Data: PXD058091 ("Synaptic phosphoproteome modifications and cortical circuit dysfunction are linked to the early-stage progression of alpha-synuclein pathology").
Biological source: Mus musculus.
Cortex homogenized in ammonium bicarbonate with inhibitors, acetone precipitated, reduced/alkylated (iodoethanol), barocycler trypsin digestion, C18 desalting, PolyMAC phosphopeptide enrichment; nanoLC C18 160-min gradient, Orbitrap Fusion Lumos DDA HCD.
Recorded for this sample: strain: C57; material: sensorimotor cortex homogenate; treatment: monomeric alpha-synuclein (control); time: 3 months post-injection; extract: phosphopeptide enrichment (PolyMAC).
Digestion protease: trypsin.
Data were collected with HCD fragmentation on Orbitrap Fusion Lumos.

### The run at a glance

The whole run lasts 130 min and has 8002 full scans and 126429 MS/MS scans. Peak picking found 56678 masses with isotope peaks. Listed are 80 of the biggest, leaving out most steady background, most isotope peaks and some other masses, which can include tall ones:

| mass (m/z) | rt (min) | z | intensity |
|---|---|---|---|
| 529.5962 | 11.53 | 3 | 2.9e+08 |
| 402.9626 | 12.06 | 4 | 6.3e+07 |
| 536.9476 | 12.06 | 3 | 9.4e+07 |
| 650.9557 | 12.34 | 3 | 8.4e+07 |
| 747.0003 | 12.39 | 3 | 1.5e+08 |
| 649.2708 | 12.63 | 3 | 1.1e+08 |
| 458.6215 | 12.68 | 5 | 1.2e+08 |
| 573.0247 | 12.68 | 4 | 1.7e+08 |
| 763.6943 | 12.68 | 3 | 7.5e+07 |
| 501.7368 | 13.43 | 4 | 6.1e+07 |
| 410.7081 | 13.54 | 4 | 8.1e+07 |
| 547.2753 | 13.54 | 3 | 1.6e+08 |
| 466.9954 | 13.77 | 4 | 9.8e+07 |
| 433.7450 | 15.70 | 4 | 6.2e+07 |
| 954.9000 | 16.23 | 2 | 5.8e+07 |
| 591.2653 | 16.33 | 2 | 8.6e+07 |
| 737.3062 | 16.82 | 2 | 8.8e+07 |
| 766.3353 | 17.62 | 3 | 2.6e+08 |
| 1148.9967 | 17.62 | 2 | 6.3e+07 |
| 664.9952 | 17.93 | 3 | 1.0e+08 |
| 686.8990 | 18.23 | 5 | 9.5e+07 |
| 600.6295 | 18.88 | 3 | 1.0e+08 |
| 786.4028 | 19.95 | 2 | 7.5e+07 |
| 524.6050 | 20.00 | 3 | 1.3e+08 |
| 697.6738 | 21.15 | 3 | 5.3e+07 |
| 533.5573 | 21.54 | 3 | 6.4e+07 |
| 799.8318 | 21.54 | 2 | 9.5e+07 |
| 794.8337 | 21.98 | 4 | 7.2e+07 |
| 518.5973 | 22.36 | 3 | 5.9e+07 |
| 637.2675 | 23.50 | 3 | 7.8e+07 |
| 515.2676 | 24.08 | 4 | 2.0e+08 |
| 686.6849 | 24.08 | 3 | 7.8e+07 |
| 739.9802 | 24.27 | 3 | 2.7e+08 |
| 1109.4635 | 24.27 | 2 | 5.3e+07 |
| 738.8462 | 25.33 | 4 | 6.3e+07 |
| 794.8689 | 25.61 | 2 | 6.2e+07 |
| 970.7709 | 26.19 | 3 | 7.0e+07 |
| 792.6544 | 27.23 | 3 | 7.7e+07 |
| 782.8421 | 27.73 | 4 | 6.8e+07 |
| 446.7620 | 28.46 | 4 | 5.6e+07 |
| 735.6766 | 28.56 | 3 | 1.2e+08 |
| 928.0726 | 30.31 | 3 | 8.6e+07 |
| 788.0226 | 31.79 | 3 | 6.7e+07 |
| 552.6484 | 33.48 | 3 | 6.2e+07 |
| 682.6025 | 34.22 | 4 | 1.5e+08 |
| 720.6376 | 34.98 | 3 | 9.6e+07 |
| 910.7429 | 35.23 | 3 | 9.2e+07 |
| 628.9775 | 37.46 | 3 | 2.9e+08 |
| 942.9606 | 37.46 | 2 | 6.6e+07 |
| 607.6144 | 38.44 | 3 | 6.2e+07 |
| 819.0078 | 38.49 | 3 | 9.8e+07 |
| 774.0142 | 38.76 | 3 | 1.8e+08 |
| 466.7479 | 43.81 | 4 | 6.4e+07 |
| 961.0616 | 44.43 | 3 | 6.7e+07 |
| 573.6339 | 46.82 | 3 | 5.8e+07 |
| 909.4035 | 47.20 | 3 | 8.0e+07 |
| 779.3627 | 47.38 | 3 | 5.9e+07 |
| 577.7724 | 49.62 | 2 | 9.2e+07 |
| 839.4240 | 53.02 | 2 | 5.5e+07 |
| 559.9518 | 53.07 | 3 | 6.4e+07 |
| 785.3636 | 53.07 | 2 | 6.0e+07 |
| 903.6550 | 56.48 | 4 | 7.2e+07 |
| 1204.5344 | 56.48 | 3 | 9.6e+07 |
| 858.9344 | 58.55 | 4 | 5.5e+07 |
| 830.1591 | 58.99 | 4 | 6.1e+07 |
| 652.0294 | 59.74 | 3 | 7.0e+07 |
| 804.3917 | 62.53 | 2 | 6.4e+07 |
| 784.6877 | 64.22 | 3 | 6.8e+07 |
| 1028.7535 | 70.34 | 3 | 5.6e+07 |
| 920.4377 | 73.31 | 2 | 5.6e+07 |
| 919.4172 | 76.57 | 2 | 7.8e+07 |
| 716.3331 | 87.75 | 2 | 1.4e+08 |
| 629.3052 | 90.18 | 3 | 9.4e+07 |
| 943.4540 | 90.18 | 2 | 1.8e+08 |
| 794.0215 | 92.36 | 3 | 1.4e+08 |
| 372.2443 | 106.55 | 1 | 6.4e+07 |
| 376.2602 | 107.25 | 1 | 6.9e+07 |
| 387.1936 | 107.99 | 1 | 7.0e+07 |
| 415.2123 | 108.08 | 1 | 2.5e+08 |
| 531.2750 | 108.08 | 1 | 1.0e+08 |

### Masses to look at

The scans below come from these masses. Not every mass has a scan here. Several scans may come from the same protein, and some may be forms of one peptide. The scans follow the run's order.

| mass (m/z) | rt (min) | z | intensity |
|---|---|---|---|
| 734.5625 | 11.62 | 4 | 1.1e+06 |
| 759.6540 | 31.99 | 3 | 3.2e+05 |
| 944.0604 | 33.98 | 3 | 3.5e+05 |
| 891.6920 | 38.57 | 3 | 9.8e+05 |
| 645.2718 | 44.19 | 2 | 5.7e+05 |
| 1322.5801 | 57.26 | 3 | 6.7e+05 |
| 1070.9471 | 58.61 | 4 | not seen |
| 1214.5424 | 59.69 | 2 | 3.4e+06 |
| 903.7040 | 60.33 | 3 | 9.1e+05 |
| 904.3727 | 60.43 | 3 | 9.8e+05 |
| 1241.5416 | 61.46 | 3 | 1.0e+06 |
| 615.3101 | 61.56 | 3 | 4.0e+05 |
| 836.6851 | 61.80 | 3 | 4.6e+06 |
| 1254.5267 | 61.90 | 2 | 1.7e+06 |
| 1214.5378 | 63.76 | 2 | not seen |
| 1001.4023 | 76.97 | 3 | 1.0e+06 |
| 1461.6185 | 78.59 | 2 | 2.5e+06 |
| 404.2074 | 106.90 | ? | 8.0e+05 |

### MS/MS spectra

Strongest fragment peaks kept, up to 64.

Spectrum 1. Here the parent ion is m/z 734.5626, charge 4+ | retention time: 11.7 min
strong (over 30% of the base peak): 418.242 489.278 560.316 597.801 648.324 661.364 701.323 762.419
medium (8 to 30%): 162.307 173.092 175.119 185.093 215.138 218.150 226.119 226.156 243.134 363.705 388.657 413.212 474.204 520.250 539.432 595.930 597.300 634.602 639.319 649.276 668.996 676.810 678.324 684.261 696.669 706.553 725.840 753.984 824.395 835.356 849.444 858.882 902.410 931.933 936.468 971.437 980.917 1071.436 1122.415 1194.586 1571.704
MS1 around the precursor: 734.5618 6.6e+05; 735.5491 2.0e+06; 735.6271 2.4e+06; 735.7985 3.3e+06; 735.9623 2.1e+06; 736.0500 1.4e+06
Interpretation: LS[Phospho]RHSDSGSDSKHDATAS[Phospho]SSTTAAATAR
Chance of being right: 10%
Also possible: LS[Phospho]RHSDSGSDSKHDAT[Phospho]ASSSTTAAATAR, 10%; LS[Phospho]RHSDSGSDS[Phospho]KHDATASSSTTAAATAR, 10%; LSRHS[Phospho]DSGSDSKHDATAS[Phospho]SSTTAAATAR, 10%
The fragments leave the site open.
Fragment assignments (first sequence): 175.119 (y1); 388.657 (b6^2+); 418.242 (y4); 489.278 (y5); 560.316 (y6); 661.364 (y7); 678.324 (b6-H3PO4); 762.419 (y8); 849.444 (y9); 936.468 (y10); 1122.415 (b10)

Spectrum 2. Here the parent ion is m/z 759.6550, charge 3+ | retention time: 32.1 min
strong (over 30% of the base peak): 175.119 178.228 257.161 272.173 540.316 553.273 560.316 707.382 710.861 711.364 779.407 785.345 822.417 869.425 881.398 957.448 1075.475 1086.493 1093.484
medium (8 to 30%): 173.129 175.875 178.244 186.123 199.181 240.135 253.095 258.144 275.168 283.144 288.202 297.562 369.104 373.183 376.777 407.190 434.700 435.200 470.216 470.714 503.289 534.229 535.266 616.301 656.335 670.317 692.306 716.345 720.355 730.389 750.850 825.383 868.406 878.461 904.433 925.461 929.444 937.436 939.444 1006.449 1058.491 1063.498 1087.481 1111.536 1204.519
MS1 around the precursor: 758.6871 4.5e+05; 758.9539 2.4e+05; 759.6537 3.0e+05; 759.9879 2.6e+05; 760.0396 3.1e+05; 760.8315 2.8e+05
Interpretation: QREQQDTAESS[Phospho]DDFGSQLR
Chance of being right: 85%
Also possible: QREQQDTAES[Phospho]SDDFGSQLR, 10%
The fragments leave the site open.
Fragment assignments (first sequence): 175.119 (y1); 288.202 (y2); 434.700 (b7-H2O^2+); 470.216 (b8-H2O^2+); 470.714 (b8-NH3^2+); 503.289 (y4); 560.316 (y5); 670.317 (b5); 707.382 (y6); 785.345 (b6); 822.417 (y7); 868.406 (b7-H2O); 929.444 (a8); 937.436 (y8); 939.444 (b8-H2O); 957.448 (b8); 1006.449 (y9-H3PO4); 1058.491 (a9); 1086.493 (b9); 1093.484 (y10-H3PO4)

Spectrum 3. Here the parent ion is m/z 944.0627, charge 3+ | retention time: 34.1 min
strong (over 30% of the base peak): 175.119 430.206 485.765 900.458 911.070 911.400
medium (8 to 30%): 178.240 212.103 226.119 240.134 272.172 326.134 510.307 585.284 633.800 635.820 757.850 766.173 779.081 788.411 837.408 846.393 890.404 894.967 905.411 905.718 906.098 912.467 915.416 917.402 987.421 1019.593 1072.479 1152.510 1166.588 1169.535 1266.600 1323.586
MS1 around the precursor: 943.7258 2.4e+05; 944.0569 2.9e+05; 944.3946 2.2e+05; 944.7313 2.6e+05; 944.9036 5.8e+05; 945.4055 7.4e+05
Interpretation: RSADC[Carbamidomethyl]S[Phospho]VQTDDEDNADWEQPVRR isolated at M+1
Chance of being right: 50%
Also possible: RSADC[Carbamidomethyl]SVQT[Phospho]DDEDNADWEQPVRR isolated at M+1, 30%; RS[Phospho]ADC[Carbamidomethyl]SVQTDDEDNADWEQPVRR isolated at M+1, 5%
The fragments leave the site open.
Fragment assignments (first sequence): 175.119 (y1); 430.206 (b4); 485.765 (y7^2+); 510.307 (y4-NH3); 635.820 (y10^2+); 757.850 (y12^2+); 911.070 (prec-H3PO4^3+); 911.400 (prec-H3PO4^3+ M+1); 987.421 (y16^2+)

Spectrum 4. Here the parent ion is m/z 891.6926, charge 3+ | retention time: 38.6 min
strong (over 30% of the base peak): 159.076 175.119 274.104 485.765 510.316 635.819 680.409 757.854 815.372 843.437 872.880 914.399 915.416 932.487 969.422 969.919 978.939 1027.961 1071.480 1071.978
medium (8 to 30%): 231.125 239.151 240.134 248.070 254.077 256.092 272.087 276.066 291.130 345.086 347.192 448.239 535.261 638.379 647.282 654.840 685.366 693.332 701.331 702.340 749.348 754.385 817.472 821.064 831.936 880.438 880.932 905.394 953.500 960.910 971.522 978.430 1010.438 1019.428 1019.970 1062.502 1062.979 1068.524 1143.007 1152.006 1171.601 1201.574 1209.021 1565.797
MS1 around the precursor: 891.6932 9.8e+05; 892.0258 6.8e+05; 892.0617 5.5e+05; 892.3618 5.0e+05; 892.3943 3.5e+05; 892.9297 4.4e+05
Interpretation: SADC[Carbamidomethyl]SVQT[Phospho]DDEDNADWEQPVRR
Chance of being right: 99%
Fragment assignments: 159.076 (b2); 175.119 (y1); 248.070 (internal-C[Carbamidomethyl]S); 256.092 (b3-H2O); 274.104 (b3); 276.066 (internal-DC[Carbamidomethyl]); 485.765 (y7^2+); 510.316 (y4-NH3); 635.819 (y10^2+); 638.379 (y5-NH3); 693.332 (y11^2+); 757.854 (y12^2+); 815.372 (y13^2+); 872.880 (y14^2+); 914.399 (y15-H3PO4^2+); 953.500 (y7-NH3); 978.430 (y16-H3PO4^2+); 978.939 (y16-H3PO4^2+ M+1); 1027.961 (y17-H3PO4^2+); 1068.524 (y8-NH3); 1071.480 (y18-H3PO4^2+); 1071.978 (y18-H3PO4^2+ M+1)

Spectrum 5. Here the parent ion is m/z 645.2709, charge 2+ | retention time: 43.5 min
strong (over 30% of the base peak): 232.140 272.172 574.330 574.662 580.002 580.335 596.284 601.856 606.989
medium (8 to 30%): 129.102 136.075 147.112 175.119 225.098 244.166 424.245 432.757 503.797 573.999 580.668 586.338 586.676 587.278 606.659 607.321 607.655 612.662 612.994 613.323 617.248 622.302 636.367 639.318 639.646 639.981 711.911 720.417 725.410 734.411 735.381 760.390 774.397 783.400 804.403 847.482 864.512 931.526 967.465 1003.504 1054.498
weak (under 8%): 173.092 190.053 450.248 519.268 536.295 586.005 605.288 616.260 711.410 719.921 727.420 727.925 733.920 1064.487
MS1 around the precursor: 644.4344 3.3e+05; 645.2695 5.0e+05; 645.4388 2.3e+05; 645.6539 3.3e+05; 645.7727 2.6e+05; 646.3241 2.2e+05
Interpretation: HSYS[Phospho]LGFADGR
Chance of being right: 99%
Fragment assignments: 136.075 (immonium Y); 175.119 (y1); 225.098 (b2); 232.140 (y2); 596.284 (prec-H3PO4^2+); 622.302 (y6); 735.381 (y7); 804.403 (y8-H3PO4); 967.465 (y9-H3PO4); 1054.498 (y10-H3PO4)

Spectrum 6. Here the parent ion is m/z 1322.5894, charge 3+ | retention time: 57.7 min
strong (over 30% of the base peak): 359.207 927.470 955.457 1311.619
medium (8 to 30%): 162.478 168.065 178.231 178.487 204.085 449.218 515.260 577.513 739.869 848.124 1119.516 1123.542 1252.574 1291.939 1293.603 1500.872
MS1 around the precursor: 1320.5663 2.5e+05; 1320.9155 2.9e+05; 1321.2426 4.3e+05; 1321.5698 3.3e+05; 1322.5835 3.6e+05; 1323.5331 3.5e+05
Interpretation: SRGEHSSTLPASTPSYTSGTSPTSLSSLEEDSDSS[Phospho]PSR isolated at M+1
Chance of being right: 50%
Fragment assignments: 359.207 (y3); 515.260 (y5-H3PO4); 927.470 (a9); 955.457 (b9); 1123.542 (b11); 1293.603 (b13-H2O); 1311.619 (b13)

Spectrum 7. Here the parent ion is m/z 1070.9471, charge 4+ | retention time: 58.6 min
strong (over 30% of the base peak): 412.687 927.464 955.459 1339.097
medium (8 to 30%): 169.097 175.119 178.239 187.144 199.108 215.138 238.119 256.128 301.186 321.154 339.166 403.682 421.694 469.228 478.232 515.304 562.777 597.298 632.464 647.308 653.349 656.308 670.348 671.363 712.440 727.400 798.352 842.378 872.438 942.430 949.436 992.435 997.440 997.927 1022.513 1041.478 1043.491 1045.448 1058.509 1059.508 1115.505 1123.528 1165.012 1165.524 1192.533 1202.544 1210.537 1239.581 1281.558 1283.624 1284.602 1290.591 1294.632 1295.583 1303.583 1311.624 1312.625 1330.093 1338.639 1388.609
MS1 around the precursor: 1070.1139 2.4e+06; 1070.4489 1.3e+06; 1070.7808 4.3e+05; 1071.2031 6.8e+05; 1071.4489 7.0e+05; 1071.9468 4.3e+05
Interpretation: SRGEHSSTLPASTPS[Phospho]YTSGTS[Phospho]PTSLSSLEEDSDSS[Phospho]PSRR
Chance of being right: 20%
Also possible: SRGEHSSTLPASTPSYTSGT[Phospho]S[Phospho]PTSLSSLEEDSDSS[Phospho]PSRR, 10%
The fragments leave the site open.
Fragment assignments (first sequence): 175.119 (y1); 238.119 (internal-PAS-H2O); 256.128 (internal-PAS); 412.687 (b8-H2O^2+); 421.694 (b8^2+); 469.228 (b9-H2O^2+); 478.232 (b9^2+); 515.304 (y4); 647.308 (b13-H2O^2+); 656.308 (b13^2+); 671.363 (y6-H3PO4); 842.378 (b8); 927.464 (a9); 955.459 (b9); 992.435 (b19^2+); 1123.528 (b11); 1283.624 (a13); 1311.624 (b13); 1312.625 (b13 M+1)

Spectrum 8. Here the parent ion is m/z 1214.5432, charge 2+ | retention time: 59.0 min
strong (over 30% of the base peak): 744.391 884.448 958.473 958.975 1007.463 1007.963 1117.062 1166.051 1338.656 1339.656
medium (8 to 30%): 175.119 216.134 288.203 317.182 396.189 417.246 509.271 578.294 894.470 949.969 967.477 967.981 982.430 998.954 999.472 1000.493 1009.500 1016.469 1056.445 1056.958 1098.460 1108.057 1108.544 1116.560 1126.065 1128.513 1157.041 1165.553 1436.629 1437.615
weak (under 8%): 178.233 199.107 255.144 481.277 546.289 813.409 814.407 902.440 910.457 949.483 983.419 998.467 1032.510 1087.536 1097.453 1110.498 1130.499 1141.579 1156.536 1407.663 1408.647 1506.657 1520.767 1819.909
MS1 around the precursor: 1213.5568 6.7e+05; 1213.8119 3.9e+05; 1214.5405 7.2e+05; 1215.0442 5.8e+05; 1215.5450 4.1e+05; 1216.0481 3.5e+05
Interpretation: SKTPPSNLS[Phospho]PIEDAS[Phospho]PTEELR
Chance of being right: 80%
Also possible: SKTPPS[Phospho]NLSPIEDAS[Phospho]PTEELR, 10%
The fragments leave the site open.
Fragment assignments (first sequence): 175.119 (y1); 199.107 (b2-NH3); 216.134 (b2); 288.203 (y2); 317.182 (b3); 396.189 (internal-PPSN); 417.246 (y3); 509.271 (internal-PPSNL); 546.289 (y4); 744.391 (y6); 813.409 (y7-H3PO4); 814.407 (y7-H3PO4 M+1); 884.448 (y8-H3PO4); 894.470 (b9-H3PO4); 982.430 (y8); 999.472 (y9-H3PO4); 1007.463 (y18-H3PO4^2+); 1007.963 (y18-H3PO4^2+ M+1); 1056.445 (y18^2+); 1097.453 (y9); 1098.460 (y19-NH3^2+); 1128.513 (y10-H3PO4); 1165.553 (prec-H3PO4^2+); 1166.051 (prec-H3PO4^2+ M+1); 1338.656 (y12-H3PO4); 1339.656 (y12-H3PO4 M+1); 1436.629 (y12)

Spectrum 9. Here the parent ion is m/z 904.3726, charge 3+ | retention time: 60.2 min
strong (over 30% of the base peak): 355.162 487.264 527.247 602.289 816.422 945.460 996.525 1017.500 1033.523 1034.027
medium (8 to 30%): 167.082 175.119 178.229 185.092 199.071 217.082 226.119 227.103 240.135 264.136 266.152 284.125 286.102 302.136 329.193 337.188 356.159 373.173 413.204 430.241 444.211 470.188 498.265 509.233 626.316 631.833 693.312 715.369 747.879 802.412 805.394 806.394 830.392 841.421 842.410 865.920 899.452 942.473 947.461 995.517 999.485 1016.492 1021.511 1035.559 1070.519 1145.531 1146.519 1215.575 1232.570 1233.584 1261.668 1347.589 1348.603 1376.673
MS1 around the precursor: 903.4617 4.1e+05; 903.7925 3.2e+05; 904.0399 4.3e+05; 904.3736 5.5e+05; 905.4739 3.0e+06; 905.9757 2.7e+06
Interpretation: S[Phospho]SC[Carbamidomethyl]SEYSPSPSLDSEAETLDGGPTR isolated at M+2
Chance of being right: 35%
Also possible: SSC[Carbamidomethyl]SEYS[Phospho]PSPSLDSEAETLDGGPTR isolated at M+2, 20%; SSC[Carbamidomethyl]S[Phospho]EYSPSPSLDSEAETLDGGPTR isolated at M+2, 10%; SS[Phospho]C[Carbamidomethyl]SEYSPSPSLDSEAETLDGGPTR isolated at M+2, 10%
The fragments leave the site open.
Fragment assignments (first sequence): 175.119 (y1); 284.125 (internal-AET-H2O); 302.136 (internal-AET); 413.204 (internal-PSLD); 430.241 (y4); 487.264 (y5); 602.289 (y6); 715.369 (y7); 816.422 (y8); 945.460 (y9); 999.485 (y10-NH3); 1016.492 (y10); 1017.500 (y10 M+1); 1145.531 (y11); 1232.570 (y12); 1233.584 (y12 M+1); 1347.589 (y13); 1348.603 (y13 M+1)

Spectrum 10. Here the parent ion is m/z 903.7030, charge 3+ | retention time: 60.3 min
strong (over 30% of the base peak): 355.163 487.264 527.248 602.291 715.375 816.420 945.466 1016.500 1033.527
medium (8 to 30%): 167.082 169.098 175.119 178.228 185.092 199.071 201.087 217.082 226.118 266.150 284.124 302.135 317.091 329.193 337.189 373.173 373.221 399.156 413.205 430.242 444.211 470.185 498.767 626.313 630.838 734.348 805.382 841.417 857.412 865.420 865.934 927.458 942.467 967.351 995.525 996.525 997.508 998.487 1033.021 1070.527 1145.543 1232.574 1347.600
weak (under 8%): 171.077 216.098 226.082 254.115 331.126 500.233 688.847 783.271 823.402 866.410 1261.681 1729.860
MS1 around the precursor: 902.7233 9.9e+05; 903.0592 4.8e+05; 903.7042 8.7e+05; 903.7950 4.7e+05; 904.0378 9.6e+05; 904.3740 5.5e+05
Interpretation: SSC[Carbamidomethyl]SEYS[Phospho]PSPSLDSEAETLDGGPTR
Chance of being right: 45%
Also possible: S[Phospho]SC[Carbamidomethyl]SEYSPSPSLDSEAETLDGGPTR, 15%; SSC[Carbamidomethyl]S[Phospho]EYSPSPSLDSEAETLDGGPTR, 15%; SS[Phospho]C[Carbamidomethyl]SEYSPSPSLDSEAETLDGGPTR, 10%
The fragments leave the site open.
Fragment assignments (first sequence): 167.082 (internal-PS-H2O); 175.119 (y1); 185.092 (internal-PS); 199.071 (internal-SE-H2O); 201.087 (internal-EA); 217.082 (internal-SE); 284.124 (internal-AET-H2O); 302.135 (internal-AET); 317.091 (b3-H2O); 373.221 (y3); 413.205 (internal-PSLD); 430.242 (y4); 487.264 (y5); 500.233 (internal-PSLDS); 602.291 (y6); 715.375 (y7); 783.271 (b7-H3PO4); 816.420 (y8); 866.410 (y17^2+); 927.458 (y9-H2O); 945.466 (y9); 967.351 (b9-H3PO4); 998.487 (y10-H2O); 1016.500 (y10); 1145.543 (y11); 1232.574 (y12); 1347.600 (y13)

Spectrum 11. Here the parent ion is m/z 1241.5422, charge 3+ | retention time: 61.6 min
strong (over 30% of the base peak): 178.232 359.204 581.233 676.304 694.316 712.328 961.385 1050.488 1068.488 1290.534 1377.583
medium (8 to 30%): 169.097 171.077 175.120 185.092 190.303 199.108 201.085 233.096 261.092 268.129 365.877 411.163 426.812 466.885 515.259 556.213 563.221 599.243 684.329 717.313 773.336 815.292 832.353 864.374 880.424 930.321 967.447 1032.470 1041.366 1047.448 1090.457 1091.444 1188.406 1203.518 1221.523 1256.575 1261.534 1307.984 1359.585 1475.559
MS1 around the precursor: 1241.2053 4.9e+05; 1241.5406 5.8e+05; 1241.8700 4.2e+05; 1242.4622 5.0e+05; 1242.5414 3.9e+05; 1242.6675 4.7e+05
Interpretation: GEHSSTLPASTPSYTSGTSPTSLSSLEEDSDSS[Phospho]PSR isolated at M+1
Chance of being right: 75%
Also possible: GEHSSTLPASTPSYTSGTSPTSLSSLEEDSDS[Phospho]SPSR isolated at M+1, 15%
The fragments leave the site open.
Fragment assignments (first sequence): 169.097 (internal-PA); 175.120 (y1); 185.092 (internal-PS); 199.108 (internal-TP); 359.204 (y3); 411.163 (b4); 515.259 (y5-H3PO4); 581.233 (b6-H2O); 599.243 (b6); 684.329 (a7); 694.316 (b7-H2O); 712.328 (b7); 717.313 (y7-H3PO4); 815.292 (y7); 832.353 (y8-H3PO4); 880.424 (b9); 930.321 (y8); 961.385 (y9-H3PO4); 967.447 (b10); 1041.366 (y9-H2O); 1050.488 (b11-H2O); 1068.488 (b11); 1188.406 (y10); 1203.518 (y11-H3PO4); 1290.534 (y12-H3PO4); 1377.583 (y13-H3PO4); 1475.559 (y13)

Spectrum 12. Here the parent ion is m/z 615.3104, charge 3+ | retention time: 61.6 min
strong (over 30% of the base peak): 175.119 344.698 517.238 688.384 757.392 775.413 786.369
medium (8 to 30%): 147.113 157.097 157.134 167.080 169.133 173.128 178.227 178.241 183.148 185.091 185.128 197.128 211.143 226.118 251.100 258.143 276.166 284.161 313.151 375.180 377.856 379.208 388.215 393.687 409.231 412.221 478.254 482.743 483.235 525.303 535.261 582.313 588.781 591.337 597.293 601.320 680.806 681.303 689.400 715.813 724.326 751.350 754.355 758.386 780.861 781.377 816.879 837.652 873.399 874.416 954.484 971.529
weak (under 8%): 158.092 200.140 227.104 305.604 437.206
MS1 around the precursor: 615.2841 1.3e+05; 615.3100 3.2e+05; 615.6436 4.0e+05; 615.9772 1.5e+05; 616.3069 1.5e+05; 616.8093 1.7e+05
Interpretation: SPQVLYSPVSPLS[Phospho]PHR
Chance of being right: 99%
Fragment assignments: 157.097 (a2); 158.092 (y1-NH3); 167.080 (b2-H2O); 169.133 (internal-PV-CO); 175.119 (y1); 183.148 (internal-PL-CO); 185.091 (b2); 197.128 (internal-PV); 211.143 (internal-PL); 226.118 (internal-PQ); 284.161 (internal-SPV); 313.151 (b3); 344.698 (y6-H3PO4^2+); 388.215 (y7-H3PO4^2+); 393.687 (y6^2+); 409.231 (y3); 412.221 (b4); 437.206 (y7^2+); 478.254 (y4-H3PO4); 525.303 (b5); 535.261 (y9^2+); 591.337 (y5-H3PO4); 688.384 (y6-H3PO4); 757.392 (b7-H2O); 786.369 (y6); 873.399 (y7); 954.484 (b9-NH3); 971.529 (b9)

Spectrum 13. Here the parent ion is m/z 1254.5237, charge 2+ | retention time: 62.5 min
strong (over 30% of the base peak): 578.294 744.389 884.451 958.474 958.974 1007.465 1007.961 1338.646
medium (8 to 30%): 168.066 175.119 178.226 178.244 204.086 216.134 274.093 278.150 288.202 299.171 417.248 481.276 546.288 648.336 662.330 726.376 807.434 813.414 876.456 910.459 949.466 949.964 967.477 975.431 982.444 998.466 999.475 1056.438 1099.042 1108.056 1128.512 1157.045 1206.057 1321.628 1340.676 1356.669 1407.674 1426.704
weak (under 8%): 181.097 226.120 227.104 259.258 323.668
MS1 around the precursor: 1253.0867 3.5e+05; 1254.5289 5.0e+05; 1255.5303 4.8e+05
Interpretation: SKT[Phospho]PPSNLS[Phospho]PIEDAS[Phospho]PTEELR
Chance of being right: 90%
Also possible: S[Phospho]KTPPSNLS[Phospho]PIEDAS[Phospho]PTEELR, 5%
The fragments leave the site open.
Fragment assignments (first sequence): 175.119 (y1); 216.134 (b2); 288.202 (y2); 299.171 (b3-H3PO4); 417.248 (y3); 546.288 (y4); 726.376 (y6-H2O); 744.389 (y6); 807.434 (b8-H3PO4); 813.414 (y7-H3PO4); 884.451 (y8-H3PO4); 999.475 (y9-H3PO4); 1007.465 (y18-H3PO4^2+); 1007.961 (y18-H3PO4^2+ M+1); 1056.438 (y18^2+); 1128.512 (y10-H3PO4); 1338.646 (y12-H3PO4)

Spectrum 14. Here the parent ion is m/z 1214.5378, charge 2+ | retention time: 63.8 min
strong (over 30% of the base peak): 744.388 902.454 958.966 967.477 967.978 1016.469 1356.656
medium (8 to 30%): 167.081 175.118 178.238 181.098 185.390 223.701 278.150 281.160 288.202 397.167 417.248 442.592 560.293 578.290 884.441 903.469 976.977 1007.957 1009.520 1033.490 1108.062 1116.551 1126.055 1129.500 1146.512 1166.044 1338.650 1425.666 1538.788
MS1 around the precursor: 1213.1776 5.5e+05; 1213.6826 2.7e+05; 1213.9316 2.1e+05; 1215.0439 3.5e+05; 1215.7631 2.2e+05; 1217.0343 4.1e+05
Compared with scan 13, the neutral mass is about 79.97 Da lighter. The peaks in common include that scan's y1, y2, y3 and y6. Shifted by that mass, divided by the ion's charge: scan 13's y18^2+ to 1016.469.
Interpretation: S[Phospho]KTPPSNLS[Phospho]PIEDASPTEELR
Chance of being right: 55%
Also possible: SKT[Phospho]PPSNLS[Phospho]PIEDASPTEELR, 40%
The fragments leave the site open.
Fragment assignments (first sequence): 175.118 (y1); 288.202 (y2); 417.248 (y3); 744.388 (y6); 884.441 (y8-H2O); 902.454 (y8); 967.477 (y18-H3PO4^2+); 1007.957 (y18-NH3^2+); 1016.469 (y18^2+); 1129.500 (y10-NH3); 1146.512 (y10); 1338.650 (y12-H2O); 1356.656 (y12); 1425.666 (y13-H3PO4); 1538.788 (y14-H3PO4)

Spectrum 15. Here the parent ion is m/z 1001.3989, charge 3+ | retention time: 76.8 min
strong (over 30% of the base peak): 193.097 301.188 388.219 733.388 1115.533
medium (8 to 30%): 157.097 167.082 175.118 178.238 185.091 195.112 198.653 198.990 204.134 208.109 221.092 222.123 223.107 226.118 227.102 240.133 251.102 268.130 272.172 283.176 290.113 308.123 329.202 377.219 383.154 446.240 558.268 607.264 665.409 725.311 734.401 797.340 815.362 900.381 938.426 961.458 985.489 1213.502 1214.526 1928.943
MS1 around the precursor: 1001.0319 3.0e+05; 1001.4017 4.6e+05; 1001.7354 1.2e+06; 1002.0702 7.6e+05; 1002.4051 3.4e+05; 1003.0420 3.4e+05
Interpretation: GYSYFT[Phospho]GSSPPLS[Phospho]PSTPSES[Phospho]PTFSPGK
Chance of being right: 30%
Also possible: GYSYFT[Phospho]GSS[Phospho]PPLSPSTPSES[Phospho]PTFSPGK, 25%; GYSY[Phospho]FTGSSPPLS[Phospho]PSTPSES[Phospho]PTFSPGK, 5%; GYSY[Phospho]FTGSS[Phospho]PPLSPSTPSES[Phospho]PTFSPGK, 5%
The fragments leave the site open.
Fragment assignments (first sequence): 157.097 (internal-SP-CO); 167.082 (internal-SP-H2O); 185.091 (internal-SP); 193.097 (a2); 195.112 (internal-PP); 204.134 (y2); 221.092 (b2); 223.107 (internal-YS-CO); 251.102 (internal-YS); 283.176 (y3-H2O); 290.113 (b3-H2O); 301.188 (y3); 308.123 (b3); 388.219 (y4); 558.268 (y11-H3PO4^2+); 607.264 (y11^2+); 733.388 (y7); 900.381 (y8); 1115.533 (y11-H3PO4)

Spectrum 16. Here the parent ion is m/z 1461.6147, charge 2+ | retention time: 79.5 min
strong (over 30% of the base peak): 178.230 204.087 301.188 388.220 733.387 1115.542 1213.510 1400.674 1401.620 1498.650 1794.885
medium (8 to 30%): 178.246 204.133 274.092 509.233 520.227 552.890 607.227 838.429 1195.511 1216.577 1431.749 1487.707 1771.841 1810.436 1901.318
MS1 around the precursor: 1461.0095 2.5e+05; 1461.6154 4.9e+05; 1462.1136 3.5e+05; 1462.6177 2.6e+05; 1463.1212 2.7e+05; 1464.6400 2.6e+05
Interpretation: GYSYFTGSS[Phospho]PPLSPSTPSES[Phospho]PTFSPGK
Chance of being right: 40%
Also possible: GYS[Phospho]YFTGSSPPLSPSTPSES[Phospho]PTFSPGK, 10%; GYSYFTGS[Phospho]SPPLSPSTPSES[Phospho]PTFSPGK, 10%; GYSY[Phospho]FTGSSPPLSPSTPSES[Phospho]PTFSPGK, 10%
The fragments leave the site open.
Fragment assignments (first sequence): 204.133 (y2); 301.188 (y3); 388.220 (y4); 733.387 (y7); 1115.542 (y11-H3PO4); 1195.511 (y11-H2O); 1213.510 (y11); 1216.577 (y12-H3PO4); 1400.674 (y14-H3PO4); 1401.620 (y13); 1487.707 (y15-H3PO4); 1498.650 (y14); 1794.885 (y18-H3PO4)

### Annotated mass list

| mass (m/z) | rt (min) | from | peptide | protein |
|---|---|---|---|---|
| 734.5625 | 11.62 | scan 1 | LS[Phospho]RHSDSGSDSKHDATAS[Phospho]SSTTAAATAR (only a guess) | Bsn, if the peptide is right |
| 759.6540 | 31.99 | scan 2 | QREQQDTAESS[Phospho]DDFGSQLR (site uncertain) | Bsn |
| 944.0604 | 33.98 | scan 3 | RSADC[Carbamidomethyl]S[Phospho]VQTDDEDNADWEQPVRR isolated at M+1 (site uncertain) | Bsn |
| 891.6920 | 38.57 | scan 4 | SADC[Carbamidomethyl]SVQT[Phospho]DDEDNADWEQPVRR | Bsn |
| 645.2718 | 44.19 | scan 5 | HSYS[Phospho]LGFADGR | Bsn |
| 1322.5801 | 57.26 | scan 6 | SRGEHSSTLPASTPSYTSGTSPTSLSSLEEDSDSS[Phospho]PSR isolated at M+1 (uncertain) | Bsn, if the peptide is right |
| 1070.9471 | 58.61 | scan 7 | SRGEHSSTLPASTPS[Phospho]YTSGTS[Phospho]PTSLSSLEEDSDSS[Phospho]PSRR (only a guess) | Bsn, if the peptide is right |
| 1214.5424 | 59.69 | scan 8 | SKTPPSNLS[Phospho]PIEDAS[Phospho]PTEELR (site uncertain) | Bsn |
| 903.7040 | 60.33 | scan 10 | SSC[Carbamidomethyl]SEYS[Phospho]PSPSLDSEAETLDGGPTR (site uncertain) | Bsn |
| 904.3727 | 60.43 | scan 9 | S[Phospho]SC[Carbamidomethyl]SEYSPSPSLDSEAETLDGGPTR isolated at M+2 (only a guess) | Bsn, if the peptide is right |
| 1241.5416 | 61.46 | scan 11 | GEHSSTLPASTPSYTSGTSPTSLSSLEEDSDSS[Phospho]PSR isolated at M+1 (site uncertain) | Bsn |
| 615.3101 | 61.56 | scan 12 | SPQVLYSPVSPLS[Phospho]PHR | Bsn |
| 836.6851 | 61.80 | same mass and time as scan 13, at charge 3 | SKT[Phospho]PPSNLS[Phospho]PIEDAS[Phospho]PTEELR (site uncertain) | Bsn |
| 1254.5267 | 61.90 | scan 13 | SKT[Phospho]PPSNLS[Phospho]PIEDAS[Phospho]PTEELR (site uncertain) | Bsn |
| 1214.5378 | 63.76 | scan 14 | S[Phospho]KTPPSNLS[Phospho]PIEDASPTEELR (site uncertain) | Bsn |
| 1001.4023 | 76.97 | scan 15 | GYSYFT[Phospho]GSSPPLS[Phospho]PSTPSES[Phospho]PTFSPGK (only a guess) | Bsn, if the peptide is right |
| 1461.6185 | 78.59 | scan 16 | GYSYFTGSS[Phospho]PPLSPSTPSES[Phospho]PTFSPGK (only a guess) | Bsn, if the peptide is right |
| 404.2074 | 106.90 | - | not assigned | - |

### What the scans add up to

- Scans 2, 3, 4, 5, 8, 10, 11, 12, 13 and 14: 8 peptides of Protein bassoon (Bsn, O88737). These scans cover residues 808-826, 987-1022, 1100-1120, 1131-1155, 2026-2036, 2614-2636 and 2799-2814 of its 3942 residues. Scans 1, 6, 7, 9, 15 and 16 may belong here too.